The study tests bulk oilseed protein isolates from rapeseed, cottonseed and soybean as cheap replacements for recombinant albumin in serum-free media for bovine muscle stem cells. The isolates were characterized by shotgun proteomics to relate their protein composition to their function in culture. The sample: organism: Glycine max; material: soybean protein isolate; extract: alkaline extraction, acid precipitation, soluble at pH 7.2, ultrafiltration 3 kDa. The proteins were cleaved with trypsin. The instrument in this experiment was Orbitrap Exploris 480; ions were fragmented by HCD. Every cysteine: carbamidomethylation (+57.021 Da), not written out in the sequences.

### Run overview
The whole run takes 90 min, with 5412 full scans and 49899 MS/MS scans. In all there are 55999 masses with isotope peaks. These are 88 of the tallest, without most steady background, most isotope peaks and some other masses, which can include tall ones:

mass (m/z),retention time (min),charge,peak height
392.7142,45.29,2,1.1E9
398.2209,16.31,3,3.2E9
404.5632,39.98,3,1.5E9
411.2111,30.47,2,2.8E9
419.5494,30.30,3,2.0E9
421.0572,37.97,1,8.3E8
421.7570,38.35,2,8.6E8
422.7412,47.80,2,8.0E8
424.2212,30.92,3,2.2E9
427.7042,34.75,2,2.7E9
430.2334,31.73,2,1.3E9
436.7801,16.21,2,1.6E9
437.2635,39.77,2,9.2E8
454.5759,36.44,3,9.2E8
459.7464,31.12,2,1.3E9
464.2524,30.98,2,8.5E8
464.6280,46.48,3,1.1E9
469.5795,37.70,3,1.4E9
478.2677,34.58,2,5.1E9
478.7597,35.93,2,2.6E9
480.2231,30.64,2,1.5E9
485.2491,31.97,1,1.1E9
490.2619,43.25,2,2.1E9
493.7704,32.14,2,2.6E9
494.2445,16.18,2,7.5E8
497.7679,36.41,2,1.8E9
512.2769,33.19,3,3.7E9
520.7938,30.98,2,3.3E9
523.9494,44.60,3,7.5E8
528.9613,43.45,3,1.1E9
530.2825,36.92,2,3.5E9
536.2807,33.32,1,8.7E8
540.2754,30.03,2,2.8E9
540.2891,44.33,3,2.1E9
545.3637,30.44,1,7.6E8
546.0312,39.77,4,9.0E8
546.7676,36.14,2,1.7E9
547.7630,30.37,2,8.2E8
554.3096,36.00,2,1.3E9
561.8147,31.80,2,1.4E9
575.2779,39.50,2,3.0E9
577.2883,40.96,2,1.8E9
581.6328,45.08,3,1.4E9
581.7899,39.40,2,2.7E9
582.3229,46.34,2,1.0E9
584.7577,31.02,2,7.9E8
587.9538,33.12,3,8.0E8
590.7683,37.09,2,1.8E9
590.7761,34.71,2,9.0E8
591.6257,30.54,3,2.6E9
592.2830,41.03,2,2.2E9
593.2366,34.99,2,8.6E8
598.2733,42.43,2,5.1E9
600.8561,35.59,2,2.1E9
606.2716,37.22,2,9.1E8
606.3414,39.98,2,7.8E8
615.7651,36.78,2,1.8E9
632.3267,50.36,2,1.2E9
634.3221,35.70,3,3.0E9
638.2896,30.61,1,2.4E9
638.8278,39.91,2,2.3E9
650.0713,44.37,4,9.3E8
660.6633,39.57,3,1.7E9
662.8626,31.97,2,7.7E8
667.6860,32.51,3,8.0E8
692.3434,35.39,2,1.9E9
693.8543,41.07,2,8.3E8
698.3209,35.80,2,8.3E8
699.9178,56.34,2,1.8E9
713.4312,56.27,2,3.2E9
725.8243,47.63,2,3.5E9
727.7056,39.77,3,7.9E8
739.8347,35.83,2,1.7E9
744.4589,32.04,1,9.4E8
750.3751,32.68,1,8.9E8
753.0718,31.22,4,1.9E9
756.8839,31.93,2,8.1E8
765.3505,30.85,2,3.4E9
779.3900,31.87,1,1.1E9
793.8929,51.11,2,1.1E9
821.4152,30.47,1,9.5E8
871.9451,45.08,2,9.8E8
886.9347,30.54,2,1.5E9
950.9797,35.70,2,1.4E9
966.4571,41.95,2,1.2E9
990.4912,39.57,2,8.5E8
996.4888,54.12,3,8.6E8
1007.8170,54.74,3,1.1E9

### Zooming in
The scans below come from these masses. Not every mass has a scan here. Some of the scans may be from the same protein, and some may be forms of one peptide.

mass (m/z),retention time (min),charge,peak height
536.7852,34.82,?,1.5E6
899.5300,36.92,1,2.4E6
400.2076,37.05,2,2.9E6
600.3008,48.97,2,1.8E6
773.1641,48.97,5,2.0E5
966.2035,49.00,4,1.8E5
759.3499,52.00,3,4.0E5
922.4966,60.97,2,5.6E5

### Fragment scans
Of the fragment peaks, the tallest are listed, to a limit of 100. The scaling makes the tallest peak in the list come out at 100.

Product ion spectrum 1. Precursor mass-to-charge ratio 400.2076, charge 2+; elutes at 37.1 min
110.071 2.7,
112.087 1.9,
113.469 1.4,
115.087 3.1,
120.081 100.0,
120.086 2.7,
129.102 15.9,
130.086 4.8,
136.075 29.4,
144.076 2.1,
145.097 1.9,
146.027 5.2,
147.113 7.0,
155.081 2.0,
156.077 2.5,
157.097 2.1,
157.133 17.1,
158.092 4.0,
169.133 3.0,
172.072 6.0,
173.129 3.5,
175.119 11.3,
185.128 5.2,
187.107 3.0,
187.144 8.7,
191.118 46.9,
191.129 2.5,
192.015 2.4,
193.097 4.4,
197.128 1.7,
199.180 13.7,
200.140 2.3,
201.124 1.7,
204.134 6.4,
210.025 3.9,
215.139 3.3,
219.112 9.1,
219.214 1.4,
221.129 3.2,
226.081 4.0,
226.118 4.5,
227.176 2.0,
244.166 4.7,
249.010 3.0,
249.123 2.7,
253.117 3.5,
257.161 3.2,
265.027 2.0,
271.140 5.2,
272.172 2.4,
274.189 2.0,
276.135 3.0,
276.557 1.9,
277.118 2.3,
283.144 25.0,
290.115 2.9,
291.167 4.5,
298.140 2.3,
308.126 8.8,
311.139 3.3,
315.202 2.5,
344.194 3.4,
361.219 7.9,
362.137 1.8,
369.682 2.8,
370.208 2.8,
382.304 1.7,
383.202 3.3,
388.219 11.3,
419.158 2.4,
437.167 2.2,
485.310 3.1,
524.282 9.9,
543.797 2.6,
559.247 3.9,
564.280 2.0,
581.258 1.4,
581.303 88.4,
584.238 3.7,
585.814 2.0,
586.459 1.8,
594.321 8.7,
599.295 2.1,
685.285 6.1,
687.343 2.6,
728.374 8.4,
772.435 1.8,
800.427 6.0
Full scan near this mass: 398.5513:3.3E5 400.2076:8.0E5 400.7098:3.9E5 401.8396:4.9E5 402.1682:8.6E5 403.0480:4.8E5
Rank 1: AFGYSVR
Assignment confidence: 99%
From: VOC domain-containing protein (LOC100527071, C6T374)
Peak identities: 175.119 -> y1 +R | 274.189 -> y2 +V | 361.219 -> y3 +S | 524.282 -> y4 +Y | 581.303 -> y5 +G | 728.374 -> y6 +F | 219.112 -> b2 +AF | 276.135 -> b3 +G | 158.092 -> y1-NH3 | 257.161 -> y2-NH3 | 344.194 -> y3-NH3 | 564.280 -> y5-NH3 | 191.118 -> a2 | 187.107 -> internal-SV | 290.115 -> internal-GYS-H2O | 308.126 -> internal-GYS | 112.087 -> imm. R-NH3 | 120.081 -> imm. F | 136.075 -> imm. Y

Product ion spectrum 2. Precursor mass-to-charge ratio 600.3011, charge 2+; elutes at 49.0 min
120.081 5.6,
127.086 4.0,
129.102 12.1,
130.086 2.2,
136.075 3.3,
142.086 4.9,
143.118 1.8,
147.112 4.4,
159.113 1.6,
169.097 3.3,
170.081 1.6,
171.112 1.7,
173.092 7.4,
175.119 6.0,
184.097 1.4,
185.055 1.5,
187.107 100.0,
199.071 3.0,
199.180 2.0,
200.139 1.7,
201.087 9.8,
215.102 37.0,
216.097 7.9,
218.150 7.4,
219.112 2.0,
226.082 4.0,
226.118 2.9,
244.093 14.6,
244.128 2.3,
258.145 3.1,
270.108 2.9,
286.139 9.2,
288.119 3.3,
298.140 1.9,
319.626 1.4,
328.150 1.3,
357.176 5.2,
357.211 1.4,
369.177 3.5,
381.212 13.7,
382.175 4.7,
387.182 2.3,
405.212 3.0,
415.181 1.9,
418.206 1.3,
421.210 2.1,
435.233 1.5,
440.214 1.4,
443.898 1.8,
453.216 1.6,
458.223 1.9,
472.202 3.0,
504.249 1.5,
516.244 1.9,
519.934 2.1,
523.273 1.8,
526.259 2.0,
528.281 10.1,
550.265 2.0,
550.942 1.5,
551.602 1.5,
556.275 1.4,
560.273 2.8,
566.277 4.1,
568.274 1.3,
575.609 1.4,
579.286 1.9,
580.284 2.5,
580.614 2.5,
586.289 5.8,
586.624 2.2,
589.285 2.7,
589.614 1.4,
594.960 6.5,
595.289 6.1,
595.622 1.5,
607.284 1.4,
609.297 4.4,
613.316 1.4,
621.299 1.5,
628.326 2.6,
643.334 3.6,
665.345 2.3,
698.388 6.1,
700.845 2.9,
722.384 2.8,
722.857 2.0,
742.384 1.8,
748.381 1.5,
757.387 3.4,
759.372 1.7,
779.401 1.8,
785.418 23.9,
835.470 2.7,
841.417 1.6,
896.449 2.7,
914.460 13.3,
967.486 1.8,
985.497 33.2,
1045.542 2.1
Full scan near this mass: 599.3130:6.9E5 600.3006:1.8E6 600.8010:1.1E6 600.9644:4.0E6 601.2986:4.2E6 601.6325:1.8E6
Rank 1: DVAESVAFYAK
Assignment confidence: 99%
From: VOC domain-containing protein (LOC100527071, C6T374)
Peak identities: 147.112 -> y1 +K | 218.150 -> y2 +A | 381.212 -> y3 +Y | 528.281 -> y4 +F | 698.388 -> y6 +VA | 785.418 -> y7 +S | 914.460 -> y8 +E | 985.497 -> y9 +A | 215.102 -> b2 +DV | 286.139 -> b3 +A | 415.181 -> b4 +E | 129.102 -> y1-H2O | 130.086 -> y1-NH3 | 200.139 -> y2-H2O | 896.449 -> y8-H2O | 967.486 -> y9-H2O | 187.107 -> a2 | 258.145 -> a3 | 143.118 -> internal-VA-CO | 171.112 -> internal-VA | 173.092 -> internal-AE-CO | 201.087 -> internal-AE | 219.112 -> internal-AF | 270.108 -> internal-AES-H2O | 288.119 -> internal-AES | 382.175 -> internal-AFY | 405.212 -> internal-SVAF | 453.216 -> internal-AFYA | 120.081 -> imm. F | 136.075 -> imm. Y

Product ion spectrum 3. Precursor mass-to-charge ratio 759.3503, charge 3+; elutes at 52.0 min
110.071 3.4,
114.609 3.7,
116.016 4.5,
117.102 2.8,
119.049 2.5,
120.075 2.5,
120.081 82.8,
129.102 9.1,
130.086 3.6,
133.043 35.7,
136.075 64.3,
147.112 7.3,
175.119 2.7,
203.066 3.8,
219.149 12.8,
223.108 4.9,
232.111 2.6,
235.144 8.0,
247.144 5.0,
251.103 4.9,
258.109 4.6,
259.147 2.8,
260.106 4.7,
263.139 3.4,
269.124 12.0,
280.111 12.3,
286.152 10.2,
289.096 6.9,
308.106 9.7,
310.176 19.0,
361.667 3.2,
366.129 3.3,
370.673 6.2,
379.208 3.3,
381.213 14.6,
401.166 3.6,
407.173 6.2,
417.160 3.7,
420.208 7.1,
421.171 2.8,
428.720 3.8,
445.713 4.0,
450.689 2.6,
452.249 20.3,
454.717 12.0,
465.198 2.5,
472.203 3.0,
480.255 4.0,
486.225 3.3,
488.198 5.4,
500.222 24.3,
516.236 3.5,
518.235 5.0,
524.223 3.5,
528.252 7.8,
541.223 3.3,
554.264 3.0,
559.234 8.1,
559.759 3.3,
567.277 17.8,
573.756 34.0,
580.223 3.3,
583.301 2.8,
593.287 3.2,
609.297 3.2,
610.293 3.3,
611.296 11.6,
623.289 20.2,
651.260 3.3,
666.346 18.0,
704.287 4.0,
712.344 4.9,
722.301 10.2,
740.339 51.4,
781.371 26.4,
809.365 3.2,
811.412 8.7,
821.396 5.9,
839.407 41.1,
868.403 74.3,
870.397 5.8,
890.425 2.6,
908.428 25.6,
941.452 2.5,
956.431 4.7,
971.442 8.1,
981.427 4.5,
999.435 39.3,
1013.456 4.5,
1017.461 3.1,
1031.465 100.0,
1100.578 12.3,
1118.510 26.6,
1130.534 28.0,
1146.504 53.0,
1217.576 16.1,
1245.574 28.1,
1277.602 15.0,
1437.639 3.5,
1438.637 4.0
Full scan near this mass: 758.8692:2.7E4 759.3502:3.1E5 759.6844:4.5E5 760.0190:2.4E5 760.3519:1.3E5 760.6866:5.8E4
Rank 1: ERPPMEVCFVYSDVDAAYK
Assignment confidence: 99%
From: VOC domain-containing protein (LOC100527071, C6T374)
Peak identities: 147.112 -> y1 +K | 310.176 -> y2 +Y | 381.213 -> y3 +A | 452.249 -> y4 +A | 567.277 -> y5 +D | 666.346 -> y6 +V | 781.371 -> y7 +D | 868.403 -> y8 +S | 1031.465 -> y9 +Y | 516.236 -> y9²⁺ | 1130.534 -> y10 +V | 1277.602 -> y11 +F | 1437.639 -> y12 +C | 286.152 -> b2 +ER | 480.255 -> b4 +PP | 611.296 -> b5 +M | 740.339 -> b6 +E | 370.673 -> b6²⁺ | 839.407 -> b7 +V | 420.208 -> b7²⁺ | 999.435 -> b8 +C | 500.222 -> b8²⁺ | 1146.504 -> b9 +F | 573.756 -> b9²⁺ | 1245.574 -> b10 +V | 623.289 -> b10²⁺ | 129.102 -> y1-H2O | 130.086 -> y1-NH3 | 1013.456 -> y9-H2O | 269.124 -> b2-NH3 | 593.287 -> b5-H2O | 361.667 -> b6-H2O²⁺ | 821.396 -> b7-H2O | 981.427 -> b8-H2O | 583.301 -> a5 | 712.344 -> a6 | 811.412 -> a7 | 971.442 -> a8 | 1118.510 -> a9 | 1217.576 -> a10 | 203.066 -> internal-SD | 219.149 -> internal-FV-CO | 223.108 -> internal-YS-CO | 232.111 -> internal-VC-CO | 235.144 -> internal-VY-CO | 247.144 -> internal-FV | 251.103 -> internal-YS | 258.109 -> internal-DAA | 260.106 -> internal-VC | 263.139 -> internal-VY | 280.111 -> internal-CF-CO | 308.106 -> internal-CF | 366.129 -> internal-YSD | 401.166 -> internal-DVDA | 407.173 -> internal-VCF | 417.160 -> internal-SDVD | 421.171 -> internal-DAAY | 465.198 -> internal-VYSD | 554.264 -> internal-PPMEV | 120.081 -> imm. F | 133.043 -> imm. C(cam) | 136.075 -> imm. Y | 1438.637 -> y12 isotope

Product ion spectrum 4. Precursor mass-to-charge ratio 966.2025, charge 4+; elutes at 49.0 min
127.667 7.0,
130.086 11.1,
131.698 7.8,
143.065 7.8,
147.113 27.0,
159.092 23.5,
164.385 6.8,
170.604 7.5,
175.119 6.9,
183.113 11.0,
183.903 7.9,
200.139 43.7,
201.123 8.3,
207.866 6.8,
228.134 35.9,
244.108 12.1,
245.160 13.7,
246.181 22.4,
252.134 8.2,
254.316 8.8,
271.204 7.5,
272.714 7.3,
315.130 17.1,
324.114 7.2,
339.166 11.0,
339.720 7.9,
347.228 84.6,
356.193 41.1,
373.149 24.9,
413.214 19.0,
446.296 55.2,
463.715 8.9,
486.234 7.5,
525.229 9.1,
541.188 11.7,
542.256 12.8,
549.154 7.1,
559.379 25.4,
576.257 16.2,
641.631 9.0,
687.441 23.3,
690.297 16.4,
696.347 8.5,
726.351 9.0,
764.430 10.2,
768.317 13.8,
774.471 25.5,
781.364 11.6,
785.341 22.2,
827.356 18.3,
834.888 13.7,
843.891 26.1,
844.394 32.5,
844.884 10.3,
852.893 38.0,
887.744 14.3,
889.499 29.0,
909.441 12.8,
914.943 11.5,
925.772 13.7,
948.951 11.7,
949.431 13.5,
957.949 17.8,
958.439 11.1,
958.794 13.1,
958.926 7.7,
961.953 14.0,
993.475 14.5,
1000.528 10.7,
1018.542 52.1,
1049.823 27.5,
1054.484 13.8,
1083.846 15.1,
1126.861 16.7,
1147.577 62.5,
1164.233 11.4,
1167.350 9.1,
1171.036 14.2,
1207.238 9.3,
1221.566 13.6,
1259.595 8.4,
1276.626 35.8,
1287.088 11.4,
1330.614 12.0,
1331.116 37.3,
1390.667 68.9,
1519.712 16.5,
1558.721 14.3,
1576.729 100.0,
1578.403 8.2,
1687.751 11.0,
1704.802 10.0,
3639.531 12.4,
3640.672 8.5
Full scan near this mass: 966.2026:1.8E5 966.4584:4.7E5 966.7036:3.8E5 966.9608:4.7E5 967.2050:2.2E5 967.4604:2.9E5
Rank 1: WGELETGNTTIAFTPIHQHETDDLTGAVHNPGSCR
Assignment confidence: 90%
From: VOC domain-containing protein (LOC100527071, C6T374)
Peak identities: 175.119 -> y1 +R | 576.257 -> y5 | 690.297 -> y6 +N | 827.356 -> y7 +H | 463.715 -> y8²⁺ +V | 1054.484 -> y10 +GA | 1171.036 -> y21²⁺ | 1221.566 -> y22²⁺ +T | 1330.614 -> y24²⁺ +AF | 958.794 -> y26³⁺ +TI | 244.108 -> b2 +WG | 373.149 -> b3 +E | 486.234 -> b4 +L | 961.953 -> precursor-NH3⁴⁺ | 159.092 -> imm. W
Probable co-eluting peptide: NLQGENEEEDSGAIVTVK, 2+, precursor 966.46. Ions: 147.113 -> y1 | 228.134 -> b2 | 246.181 -> y2 | 347.228 -> y3 | 356.193 -> b3 | 413.214 -> b4 | 446.296 -> y4 | 542.256 -> b5 | 559.379 -> y5 | 687.441 -> y7 | 774.471 -> y8 | 785.341 -> b7 | 889.499 -> y9 | 1018.542 -> y10 | 1147.577 -> y11 | 1276.626 -> y12 | 1390.667 -> y13 | 1519.712 -> y14 | 1576.729 -> y15

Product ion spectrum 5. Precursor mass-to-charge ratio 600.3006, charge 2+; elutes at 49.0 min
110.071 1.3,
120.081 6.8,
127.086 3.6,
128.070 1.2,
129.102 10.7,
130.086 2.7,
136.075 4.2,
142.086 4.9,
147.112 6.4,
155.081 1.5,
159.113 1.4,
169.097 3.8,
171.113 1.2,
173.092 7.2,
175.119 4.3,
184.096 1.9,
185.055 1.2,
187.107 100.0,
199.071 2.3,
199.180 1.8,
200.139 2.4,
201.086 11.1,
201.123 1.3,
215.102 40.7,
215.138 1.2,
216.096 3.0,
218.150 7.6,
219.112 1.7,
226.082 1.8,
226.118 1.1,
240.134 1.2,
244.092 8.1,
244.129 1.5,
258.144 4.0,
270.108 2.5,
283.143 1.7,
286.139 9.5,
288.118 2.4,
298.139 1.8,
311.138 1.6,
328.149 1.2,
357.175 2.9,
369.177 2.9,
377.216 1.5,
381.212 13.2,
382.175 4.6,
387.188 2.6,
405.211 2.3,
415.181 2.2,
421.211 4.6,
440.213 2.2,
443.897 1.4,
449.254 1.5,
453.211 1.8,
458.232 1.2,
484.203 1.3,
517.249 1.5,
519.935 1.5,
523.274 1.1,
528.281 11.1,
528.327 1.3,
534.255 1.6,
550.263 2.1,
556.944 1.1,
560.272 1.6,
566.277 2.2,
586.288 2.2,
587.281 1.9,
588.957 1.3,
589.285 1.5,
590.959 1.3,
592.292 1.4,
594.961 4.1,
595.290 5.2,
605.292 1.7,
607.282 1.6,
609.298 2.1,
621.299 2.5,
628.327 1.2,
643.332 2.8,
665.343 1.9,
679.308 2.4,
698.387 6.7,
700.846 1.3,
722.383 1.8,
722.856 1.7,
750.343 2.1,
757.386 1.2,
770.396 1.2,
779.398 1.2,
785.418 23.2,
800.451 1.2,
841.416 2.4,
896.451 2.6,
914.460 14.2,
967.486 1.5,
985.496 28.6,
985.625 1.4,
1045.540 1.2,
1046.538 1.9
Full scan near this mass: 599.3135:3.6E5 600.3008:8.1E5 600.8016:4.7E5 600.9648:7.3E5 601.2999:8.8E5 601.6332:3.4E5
Same precursor as scan 2 and at about the same time. Recurring here: scan 2's y1, y2, y3, y4, y6, y7, y8 and y9.
Rank 1: DVAESVAFYAK
Assignment confidence: 99%
From: VOC domain-containing protein (LOC100527071, C6T374)
Peak identities: 147.112 -> y1 +K | 218.150 -> y2 +A | 381.212 -> y3 +Y | 528.281 -> y4 +F | 698.387 -> y6 +VA | 785.418 -> y7 +S | 914.460 -> y8 +E | 985.496 -> y9 +A | 215.102 -> b2 +DV | 286.139 -> b3 +A | 415.181 -> b4 +E | 129.102 -> y1-H2O | 130.086 -> y1-NH3 | 200.139 -> y2-H2O | 201.123 -> y2-NH3 | 896.451 -> y8-H2O | 967.486 -> y9-H2O | 484.203 -> b5-H2O | 187.107 -> a2 | 258.144 -> a3 | 387.188 -> a4 | 171.113 -> internal-VA | 173.092 -> internal-AE-CO | 201.086 -> internal-AE | 219.112 -> internal-AF | 270.108 -> internal-AES-H2O | 283.143 -> internal-FY-CO | 288.118 -> internal-AES | 311.138 -> internal-FY | 382.175 -> internal-AFY | 405.211 -> internal-SVAF | 453.211 -> internal-AFYA | 120.081 -> imm. F | 136.075 -> imm. Y

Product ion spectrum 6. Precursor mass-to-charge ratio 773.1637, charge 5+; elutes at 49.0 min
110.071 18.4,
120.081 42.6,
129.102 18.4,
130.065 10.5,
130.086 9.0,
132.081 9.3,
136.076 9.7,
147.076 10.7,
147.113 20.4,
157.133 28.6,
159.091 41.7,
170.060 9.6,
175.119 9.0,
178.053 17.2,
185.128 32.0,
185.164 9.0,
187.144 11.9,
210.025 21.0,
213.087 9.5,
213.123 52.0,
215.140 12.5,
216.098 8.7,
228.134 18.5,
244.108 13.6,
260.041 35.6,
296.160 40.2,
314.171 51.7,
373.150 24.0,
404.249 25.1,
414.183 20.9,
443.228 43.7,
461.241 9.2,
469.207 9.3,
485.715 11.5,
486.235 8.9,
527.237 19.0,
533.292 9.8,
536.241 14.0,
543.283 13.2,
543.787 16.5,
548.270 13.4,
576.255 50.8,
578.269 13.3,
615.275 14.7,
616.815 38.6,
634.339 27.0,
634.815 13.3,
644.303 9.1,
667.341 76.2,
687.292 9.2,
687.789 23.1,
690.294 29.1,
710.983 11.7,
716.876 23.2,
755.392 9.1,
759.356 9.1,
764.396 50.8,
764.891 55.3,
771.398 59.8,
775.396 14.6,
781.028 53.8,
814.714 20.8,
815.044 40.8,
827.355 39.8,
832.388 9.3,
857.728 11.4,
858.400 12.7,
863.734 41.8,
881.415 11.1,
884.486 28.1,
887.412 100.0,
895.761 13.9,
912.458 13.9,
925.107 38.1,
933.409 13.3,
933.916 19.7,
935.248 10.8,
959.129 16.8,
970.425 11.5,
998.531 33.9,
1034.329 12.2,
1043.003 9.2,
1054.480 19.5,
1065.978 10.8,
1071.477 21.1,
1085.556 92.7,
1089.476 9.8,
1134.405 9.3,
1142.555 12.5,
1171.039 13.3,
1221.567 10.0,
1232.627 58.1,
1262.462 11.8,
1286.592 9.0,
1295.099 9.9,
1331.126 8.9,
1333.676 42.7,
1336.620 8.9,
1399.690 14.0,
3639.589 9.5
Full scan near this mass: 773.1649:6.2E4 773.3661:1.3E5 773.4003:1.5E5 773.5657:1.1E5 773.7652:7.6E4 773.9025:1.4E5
The same neutral mass as scan 4, at another charge and at about the same time. Shared peaks include that scan's b4, y1, y5, y6, y7, y10, y21²⁺ and y22²⁺.
Rank 1: WGELETGNTTIAFTPIHQHETDDLTGAVHNPGSCR
Assignment confidence: 99%
From: VOC domain-containing protein (LOC100527071, C6T374)
Peak identities: 175.119 -> y1 +R | 576.255 -> y5 | 690.294 -> y6 +N | 827.355 -> y7 +H | 414.183 -> y7²⁺ | 1054.480 -> y10 +GAV | 578.269 -> y11²⁺ +T | 634.815 -> y12²⁺ +L | 933.409 -> y17²⁺ | 1065.978 -> y19²⁺ +HQ | 710.983 -> y19³⁺ | 1171.039 -> y21²⁺ +PI | 781.028 -> y21³⁺ | 1221.567 -> y22²⁺ +T | 814.714 -> y22³⁺ | 1295.099 -> y23²⁺ +F | 863.734 -> y23³⁺ | 887.412 -> y24³⁺ +A | 925.107 -> y25³⁺ +I | 244.108 -> b2 +WG | 373.150 -> b3 +E | 486.235 -> b4 +L | 615.275 -> b5 +E | 1089.476 -> b10 | 1286.592 -> y23-NH3²⁺ | 970.425 -> b9-H2O | 1071.477 -> b10-H2O | 228.134 -> internal-GAV | 110.071 -> imm. H | 120.081 -> imm. F | 159.091 -> imm. W | 815.044 -> y22³⁺ isotope | 933.916 -> y17²⁺ isotope

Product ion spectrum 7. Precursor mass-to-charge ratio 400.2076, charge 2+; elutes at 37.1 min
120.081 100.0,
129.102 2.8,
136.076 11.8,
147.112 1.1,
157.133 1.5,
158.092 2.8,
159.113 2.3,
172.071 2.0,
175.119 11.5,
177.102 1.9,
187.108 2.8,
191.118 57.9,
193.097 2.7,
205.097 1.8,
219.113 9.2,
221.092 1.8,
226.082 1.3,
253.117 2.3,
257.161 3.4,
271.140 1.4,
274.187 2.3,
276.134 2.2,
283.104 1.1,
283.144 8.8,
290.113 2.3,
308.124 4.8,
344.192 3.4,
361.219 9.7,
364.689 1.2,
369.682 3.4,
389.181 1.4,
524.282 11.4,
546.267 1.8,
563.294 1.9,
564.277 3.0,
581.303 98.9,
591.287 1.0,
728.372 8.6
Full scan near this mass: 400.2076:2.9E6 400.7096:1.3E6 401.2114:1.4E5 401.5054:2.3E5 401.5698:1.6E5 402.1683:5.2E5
Same precursor as scan 1 and at about the same time. Recurring here: that scan's b2, b3, y1, y2, y3, y4, y5 and y6.
Rank 1: AFGYSVR
Assignment confidence: 99%
From: VOC domain-containing protein (LOC100527071, C6T374)
Peak identities: 175.119 -> y1 +R | 274.187 -> y2 +V | 361.219 -> y3 +S | 524.282 -> y4 +Y | 581.303 -> y5 +G | 728.372 -> y6 +F | 364.689 -> y6²⁺ | 219.113 -> b2 +AF | 276.134 -> b3 +G | 158.092 -> y1-NH3 | 257.161 -> y2-NH3 | 344.192 -> y3-NH3 | 563.294 -> y5-H2O | 564.277 -> y5-NH3 | 191.118 -> a2 | 159.113 -> internal-SV-CO | 177.102 -> internal-FG-CO | 187.108 -> internal-SV | 193.097 -> internal-GY-CO | 205.097 -> internal-FG | 221.092 -> internal-GY | 290.113 -> internal-GYS-H2O | 308.124 -> internal-GYS | 120.081 -> imm. F | 136.076 -> imm. Y

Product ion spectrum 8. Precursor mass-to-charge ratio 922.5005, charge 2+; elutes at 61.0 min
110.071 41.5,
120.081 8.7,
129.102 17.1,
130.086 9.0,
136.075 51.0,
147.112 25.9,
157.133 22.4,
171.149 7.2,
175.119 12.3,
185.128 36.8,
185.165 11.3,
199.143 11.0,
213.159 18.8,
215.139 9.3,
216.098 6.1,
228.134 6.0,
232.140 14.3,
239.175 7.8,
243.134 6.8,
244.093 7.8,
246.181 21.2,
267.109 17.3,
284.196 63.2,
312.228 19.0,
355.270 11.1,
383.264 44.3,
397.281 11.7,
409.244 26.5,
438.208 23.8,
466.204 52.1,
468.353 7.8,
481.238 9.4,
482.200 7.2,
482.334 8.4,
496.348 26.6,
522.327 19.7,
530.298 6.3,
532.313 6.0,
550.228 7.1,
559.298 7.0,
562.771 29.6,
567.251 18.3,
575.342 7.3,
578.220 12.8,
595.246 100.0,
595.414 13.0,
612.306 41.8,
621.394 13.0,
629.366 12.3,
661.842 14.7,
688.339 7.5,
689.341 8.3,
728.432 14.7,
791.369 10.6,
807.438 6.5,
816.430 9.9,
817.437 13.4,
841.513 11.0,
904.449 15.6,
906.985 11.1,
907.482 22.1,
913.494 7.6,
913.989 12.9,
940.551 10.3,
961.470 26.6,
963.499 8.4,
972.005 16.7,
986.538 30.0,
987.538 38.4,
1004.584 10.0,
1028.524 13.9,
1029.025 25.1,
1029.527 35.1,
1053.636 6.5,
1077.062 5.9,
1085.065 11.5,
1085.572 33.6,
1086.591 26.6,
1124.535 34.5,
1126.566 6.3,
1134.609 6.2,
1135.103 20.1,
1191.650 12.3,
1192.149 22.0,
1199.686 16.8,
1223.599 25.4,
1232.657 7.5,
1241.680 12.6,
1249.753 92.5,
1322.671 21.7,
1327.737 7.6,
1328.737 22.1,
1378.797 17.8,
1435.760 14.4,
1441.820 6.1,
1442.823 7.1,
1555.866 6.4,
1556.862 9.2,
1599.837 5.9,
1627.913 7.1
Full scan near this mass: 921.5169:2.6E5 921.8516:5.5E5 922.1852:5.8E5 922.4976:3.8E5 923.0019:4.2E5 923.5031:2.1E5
Rank 1: [+42.0106]-ATNHEPVLGYVVLYVK
Assignment confidence: 99%
From: VOC domain-containing protein (LOC100527071, C6T374)
Peak identities: 147.112 -> y1 +K | 246.181 -> y2 +V | 409.244 -> y3 +Y | 522.327 -> y4 +L | 621.394 -> y5 +V | 940.551 -> y8 +GYV | 1053.636 -> y9 +L | 1249.753 -> y11 +PV | 1378.797 -> y12 +E | 466.204 -> b4 | 595.246 -> b5 +E | 791.369 -> b7 +PV | 904.449 -> b8 +L | 961.470 -> b9 +G | 481.238 -> b9²⁺ | 1124.535 -> b10 +Y | 562.771 -> b10²⁺ | 1223.599 -> b11 +V | 612.306 -> b11²⁺ | 1322.671 -> b12 +V | 661.842 -> b12²⁺ | 1435.760 -> b13 +L | 129.102 -> y1-H2O | 130.086 -> y1-NH3 | 578.220 -> b5-NH3 | 438.208 -> a4 | 567.251 -> a5 | 913.494 -> precursor-H2O²⁺ | 913.989 -> precursor-NH3²⁺ | 171.149 -> internal-VV-CO | 185.165 -> internal-VL-CO | 199.143 -> internal-VV | 213.159 -> internal-VL | 216.098 -> internal-TN | 267.109 -> internal-HE | 312.228 -> internal-VVL | 482.200 -> internal-TNHE | 530.298 -> internal-PVLGY | 629.366 -> internal-PVLGYV | 110.071 -> imm. H | 136.075 -> imm. Y

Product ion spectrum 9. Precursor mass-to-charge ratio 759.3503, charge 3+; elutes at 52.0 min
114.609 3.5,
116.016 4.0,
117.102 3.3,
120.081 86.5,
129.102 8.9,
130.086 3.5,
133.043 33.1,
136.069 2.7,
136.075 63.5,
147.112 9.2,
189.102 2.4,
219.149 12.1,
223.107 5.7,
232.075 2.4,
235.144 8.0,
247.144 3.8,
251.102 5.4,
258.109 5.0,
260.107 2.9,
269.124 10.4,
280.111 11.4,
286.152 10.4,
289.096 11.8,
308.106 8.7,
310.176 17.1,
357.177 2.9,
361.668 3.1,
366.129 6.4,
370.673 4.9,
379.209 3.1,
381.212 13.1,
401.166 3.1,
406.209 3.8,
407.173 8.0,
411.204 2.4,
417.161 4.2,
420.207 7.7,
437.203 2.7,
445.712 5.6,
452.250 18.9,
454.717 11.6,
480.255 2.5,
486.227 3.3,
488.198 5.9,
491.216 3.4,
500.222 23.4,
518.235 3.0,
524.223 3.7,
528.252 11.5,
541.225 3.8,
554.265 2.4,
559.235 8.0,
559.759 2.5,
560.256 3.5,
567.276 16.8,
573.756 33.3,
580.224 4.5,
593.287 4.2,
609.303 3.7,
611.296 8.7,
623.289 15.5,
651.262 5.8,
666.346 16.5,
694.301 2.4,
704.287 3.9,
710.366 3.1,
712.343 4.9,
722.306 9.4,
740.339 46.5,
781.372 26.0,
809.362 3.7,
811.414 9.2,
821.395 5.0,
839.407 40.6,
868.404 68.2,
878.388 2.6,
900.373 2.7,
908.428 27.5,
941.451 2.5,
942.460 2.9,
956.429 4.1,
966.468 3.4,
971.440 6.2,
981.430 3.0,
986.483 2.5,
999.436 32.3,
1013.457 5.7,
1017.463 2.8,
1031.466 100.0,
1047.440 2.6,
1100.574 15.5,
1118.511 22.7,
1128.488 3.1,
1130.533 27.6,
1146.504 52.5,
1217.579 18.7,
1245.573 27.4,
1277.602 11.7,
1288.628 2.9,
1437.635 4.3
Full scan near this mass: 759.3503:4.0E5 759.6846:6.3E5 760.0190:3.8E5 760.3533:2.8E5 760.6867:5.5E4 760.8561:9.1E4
The same precursor as scan 3 and at about the same time. Shared peaks include that scan's y5, y6, y7, y8, y9, y10, y11 and y12.
Rank 1: ERPPMEVCFVYSDVDAAYK
Assignment confidence: 99%
From: VOC domain-containing protein (LOC100527071, C6T374)
Peak identities: 147.112 -> y1 +K | 310.176 -> y2 +Y | 381.212 -> y3 +A | 452.250 -> y4 +A | 567.276 -> y5 +D | 666.346 -> y6 +V | 781.372 -> y7 +D | 868.404 -> y8 +S | 1031.466 -> y9 +Y | 1130.533 -> y10 +V | 1277.602 -> y11 +F | 1437.635 -> y12 +C | 286.152 -> b2 +ER | 480.255 -> b4 +PP | 611.296 -> b5 +M | 740.339 -> b6 +E | 370.673 -> b6²⁺ | 839.407 -> b7 +V | 420.207 -> b7²⁺ | 999.436 -> b8 +C | 500.222 -> b8²⁺ | 1146.504 -> b9 +F | 573.756 -> b9²⁺ | 1245.573 -> b10 +V | 623.289 -> b10²⁺ | 129.102 -> y1-H2O | 130.086 -> y1-NH3 | 1013.457 -> y9-H2O | 269.124 -> b2-NH3 | 593.287 -> b5-H2O | 361.668 -> b6-H2O²⁺ | 821.395 -> b7-H2O | 411.204 -> b7-H2O²⁺ | 981.430 -> b8-H2O | 491.216 -> b8-H2O²⁺ | 1128.488 -> b9-H2O | 712.343 -> a6 | 811.414 -> a7 | 971.440 -> a8 | 1118.511 -> a9 | 1217.579 -> a10 | 219.149 -> internal-FV-CO | 223.107 -> internal-YS-CO | 247.144 -> internal-FV | 251.102 -> internal-YS | 258.109 -> internal-DAA | 260.107 -> internal-VC | 280.111 -> internal-CF-CO | 308.106 -> internal-CF | 357.177 -> internal-VDAA | 366.129 -> internal-YSD | 401.166 -> internal-DVDA | 407.173 -> internal-VCF | 417.161 -> internal-SDVD | 554.265 -> internal-PPMEV | 120.081 -> imm. F | 133.043 -> imm. C(cam) | 136.075 -> imm. Y

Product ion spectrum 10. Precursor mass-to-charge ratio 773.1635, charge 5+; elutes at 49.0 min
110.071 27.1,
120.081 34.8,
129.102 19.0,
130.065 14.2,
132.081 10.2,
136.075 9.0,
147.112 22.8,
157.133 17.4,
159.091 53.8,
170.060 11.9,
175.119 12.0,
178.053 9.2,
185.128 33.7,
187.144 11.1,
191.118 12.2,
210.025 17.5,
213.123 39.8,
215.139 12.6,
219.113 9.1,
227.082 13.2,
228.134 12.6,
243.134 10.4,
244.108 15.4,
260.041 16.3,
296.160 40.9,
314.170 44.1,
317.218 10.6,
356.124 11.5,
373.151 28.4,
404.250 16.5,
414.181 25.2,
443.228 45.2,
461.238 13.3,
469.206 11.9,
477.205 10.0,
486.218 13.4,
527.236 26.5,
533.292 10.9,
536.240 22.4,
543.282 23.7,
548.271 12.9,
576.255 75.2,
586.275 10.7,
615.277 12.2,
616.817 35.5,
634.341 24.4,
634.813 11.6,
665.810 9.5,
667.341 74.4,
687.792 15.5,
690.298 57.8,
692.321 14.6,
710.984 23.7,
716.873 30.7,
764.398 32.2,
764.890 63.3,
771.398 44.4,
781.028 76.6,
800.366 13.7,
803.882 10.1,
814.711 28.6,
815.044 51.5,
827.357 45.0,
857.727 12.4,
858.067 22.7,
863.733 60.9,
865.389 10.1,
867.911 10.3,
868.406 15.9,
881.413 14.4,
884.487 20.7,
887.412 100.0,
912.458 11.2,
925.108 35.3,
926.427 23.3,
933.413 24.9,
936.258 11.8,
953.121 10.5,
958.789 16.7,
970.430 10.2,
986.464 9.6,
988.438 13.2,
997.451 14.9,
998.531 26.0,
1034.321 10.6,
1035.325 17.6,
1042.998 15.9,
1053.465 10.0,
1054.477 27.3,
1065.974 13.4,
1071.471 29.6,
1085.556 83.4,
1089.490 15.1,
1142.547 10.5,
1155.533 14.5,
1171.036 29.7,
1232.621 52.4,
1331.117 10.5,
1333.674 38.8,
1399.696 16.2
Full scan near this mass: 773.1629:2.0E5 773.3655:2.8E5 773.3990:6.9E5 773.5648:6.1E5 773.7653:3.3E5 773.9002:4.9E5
Same neutral mass as scan 4, at another charge and at about the same time. Recurring here: that scan's b3, y1, y5, y6, y7, y10, y21²⁺ and y26³⁺.
Rank 1: WGELETGNTTIAFTPIHQHETDDLTGAVHNPGSCR
Assignment confidence: 99%
From: VOC domain-containing protein (LOC100527071, C6T374)
Peak identities: 175.119 -> y1 +R | 576.255 -> y5 | 690.298 -> y6 +N | 827.357 -> y7 +H | 414.181 -> y7²⁺ | 926.427 -> y8 +V | 1054.477 -> y10 +GA | 1155.533 -> y11 +T | 634.813 -> y12²⁺ +L | 692.321 -> y13²⁺ +D | 800.366 -> y15²⁺ +TD | 933.413 -> y17²⁺ +HE | 1065.974 -> y19²⁺ +HQ | 710.984 -> y19³⁺ | 1171.036 -> y21²⁺ +PI | 781.028 -> y21³⁺ | 814.711 -> y22³⁺ +T | 863.733 -> y23³⁺ +F | 887.412 -> y24³⁺ +A | 925.108 -> y25³⁺ +I | 958.789 -> y26³⁺ +T | 244.108 -> b2 +WG | 373.151 -> b3 +E | 615.277 -> b5 +LE | 988.438 -> b9 | 1089.490 -> b10 +T | 865.389 -> b23³⁺ | 970.430 -> b9-H2O | 1071.471 -> b10-H2O | 157.133 -> internal-IA-CO | 185.128 -> internal-IA | 187.144 -> internal-TI-CO | 191.118 -> internal-AF-CO | 215.139 -> internal-TI | 219.113 -> internal-AF | 228.134 -> internal-GAV | 243.134 -> internal-EL | 110.071 -> imm. H | 120.081 -> imm. F | 159.091 -> imm. W | 815.044 -> y22³⁺ isotope

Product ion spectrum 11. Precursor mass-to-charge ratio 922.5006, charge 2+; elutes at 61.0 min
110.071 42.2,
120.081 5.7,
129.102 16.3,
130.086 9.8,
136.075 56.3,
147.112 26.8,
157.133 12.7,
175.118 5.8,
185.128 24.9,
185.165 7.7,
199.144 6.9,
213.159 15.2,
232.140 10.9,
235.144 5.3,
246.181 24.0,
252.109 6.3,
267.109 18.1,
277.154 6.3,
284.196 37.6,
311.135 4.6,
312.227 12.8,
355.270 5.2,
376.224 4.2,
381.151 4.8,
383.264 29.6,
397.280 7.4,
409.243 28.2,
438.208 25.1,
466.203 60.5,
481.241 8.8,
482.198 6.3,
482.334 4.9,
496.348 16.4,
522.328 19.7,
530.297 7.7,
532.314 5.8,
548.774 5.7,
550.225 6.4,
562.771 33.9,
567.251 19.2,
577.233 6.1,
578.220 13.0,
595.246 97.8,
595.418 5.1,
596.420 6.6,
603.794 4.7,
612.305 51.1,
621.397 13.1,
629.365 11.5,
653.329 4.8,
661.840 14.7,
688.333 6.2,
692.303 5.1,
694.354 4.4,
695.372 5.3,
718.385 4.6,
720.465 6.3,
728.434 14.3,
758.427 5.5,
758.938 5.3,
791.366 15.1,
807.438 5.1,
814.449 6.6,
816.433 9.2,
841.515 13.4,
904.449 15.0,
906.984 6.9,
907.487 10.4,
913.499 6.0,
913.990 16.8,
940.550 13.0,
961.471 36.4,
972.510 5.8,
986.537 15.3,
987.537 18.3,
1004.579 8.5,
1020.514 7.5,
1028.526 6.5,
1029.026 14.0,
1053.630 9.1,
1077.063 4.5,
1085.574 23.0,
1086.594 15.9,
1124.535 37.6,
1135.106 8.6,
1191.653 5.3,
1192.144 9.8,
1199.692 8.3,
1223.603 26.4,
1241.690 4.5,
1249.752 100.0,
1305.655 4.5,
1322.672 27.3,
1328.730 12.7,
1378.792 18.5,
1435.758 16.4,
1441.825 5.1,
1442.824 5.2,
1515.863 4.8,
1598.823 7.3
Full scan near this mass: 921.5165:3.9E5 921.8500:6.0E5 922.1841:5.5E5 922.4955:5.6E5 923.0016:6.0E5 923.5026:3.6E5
Same precursor as scan 8 and at about the same time. The peaks in common include that scan's y2, y3, y4, y5, y8, y9, y11 and y12.
Rank 1: [+42.0106]-ATNHEPVLGYVVLYVK
Assignment confidence: 99%
From: VOC domain-containing protein (LOC100527071, C6T374)
Peak identities: 147.112 -> y1 +K | 246.181 -> y2 +V | 409.243 -> y3 +Y | 522.328 -> y4 +L | 621.397 -> y5 +V | 720.465 -> y6 +V | 940.550 -> y8 +GY | 1053.630 -> y9 +L | 1249.752 -> y11 +PV | 1378.792 -> y12 +E | 1515.863 -> y13 +H | 758.427 -> y13²⁺ | 466.203 -> b4 | 595.246 -> b5 +E | 692.303 -> b6 +P | 791.366 -> b7 +V | 904.449 -> b8 +L | 961.471 -> b9 +G | 481.241 -> b9²⁺ | 1124.535 -> b10 +Y | 562.771 -> b10²⁺ | 1223.603 -> b11 +V | 612.305 -> b11²⁺ | 1322.672 -> b12 +V | 661.840 -> b12²⁺ | 1435.758 -> b13 +L | 718.385 -> b13²⁺ | 1598.823 -> b14 +Y | 129.102 -> y1-H2O | 130.086 -> y1-NH3 | 311.135 -> b3-H2O | 577.233 -> b5-H2O | 578.220 -> b5-NH3 | 603.794 -> b11-NH3²⁺ | 1305.655 -> b12-NH3 | 653.329 -> b12-NH3²⁺ | 438.208 -> a4 | 567.251 -> a5 | 913.499 -> precursor-H2O²⁺ | 913.990 -> precursor-NH3²⁺ | 185.165 -> internal-VL-CO | 199.144 -> internal-VV | 213.159 -> internal-VL | 252.109 -> internal-NH | 267.109 -> internal-HE | 277.154 -> internal-LY | 312.227 -> internal-VVL | 376.224 -> internal-VLY | 381.151 -> internal-NHE | 482.198 -> internal-TNHE | 530.297 -> internal-PVLGY | 629.365 -> internal-PVLGYV | 110.071 -> imm. H | 136.075 -> imm. Y

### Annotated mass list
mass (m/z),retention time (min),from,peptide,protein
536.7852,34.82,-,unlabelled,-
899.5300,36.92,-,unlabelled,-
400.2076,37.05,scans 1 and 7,AFGYSVR,VOC domain-containing protein (C6T374)
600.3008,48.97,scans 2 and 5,DVAESVAFYAK,VOC domain-containing protein (C6T374)
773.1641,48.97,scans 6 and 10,WGELETGNTTIAFTPIHQHETDDLTGAVHNPGSCR,VOC domain-containing protein (C6T374)
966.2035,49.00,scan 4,WGELETGNTTIAFTPIHQHETDDLTGAVHNPGSCR,VOC domain-containing protein (C6T374)
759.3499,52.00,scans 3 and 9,ERPPMEVCFVYSDVDAAYK,VOC domain-containing protein (C6T374)
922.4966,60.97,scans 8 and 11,[+42.0106]-ATNHEPVLGYVVLYVK,VOC domain-containing protein (C6T374)

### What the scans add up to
- Scans 1, 2, 3, 4, 5, 6, 7, 8, 9, 10 and 11: 5 peptides of VOC domain-containing protein (LOC100527071, C6T374). These scans cover residues 2-35 and 43-96 of its 139 residues.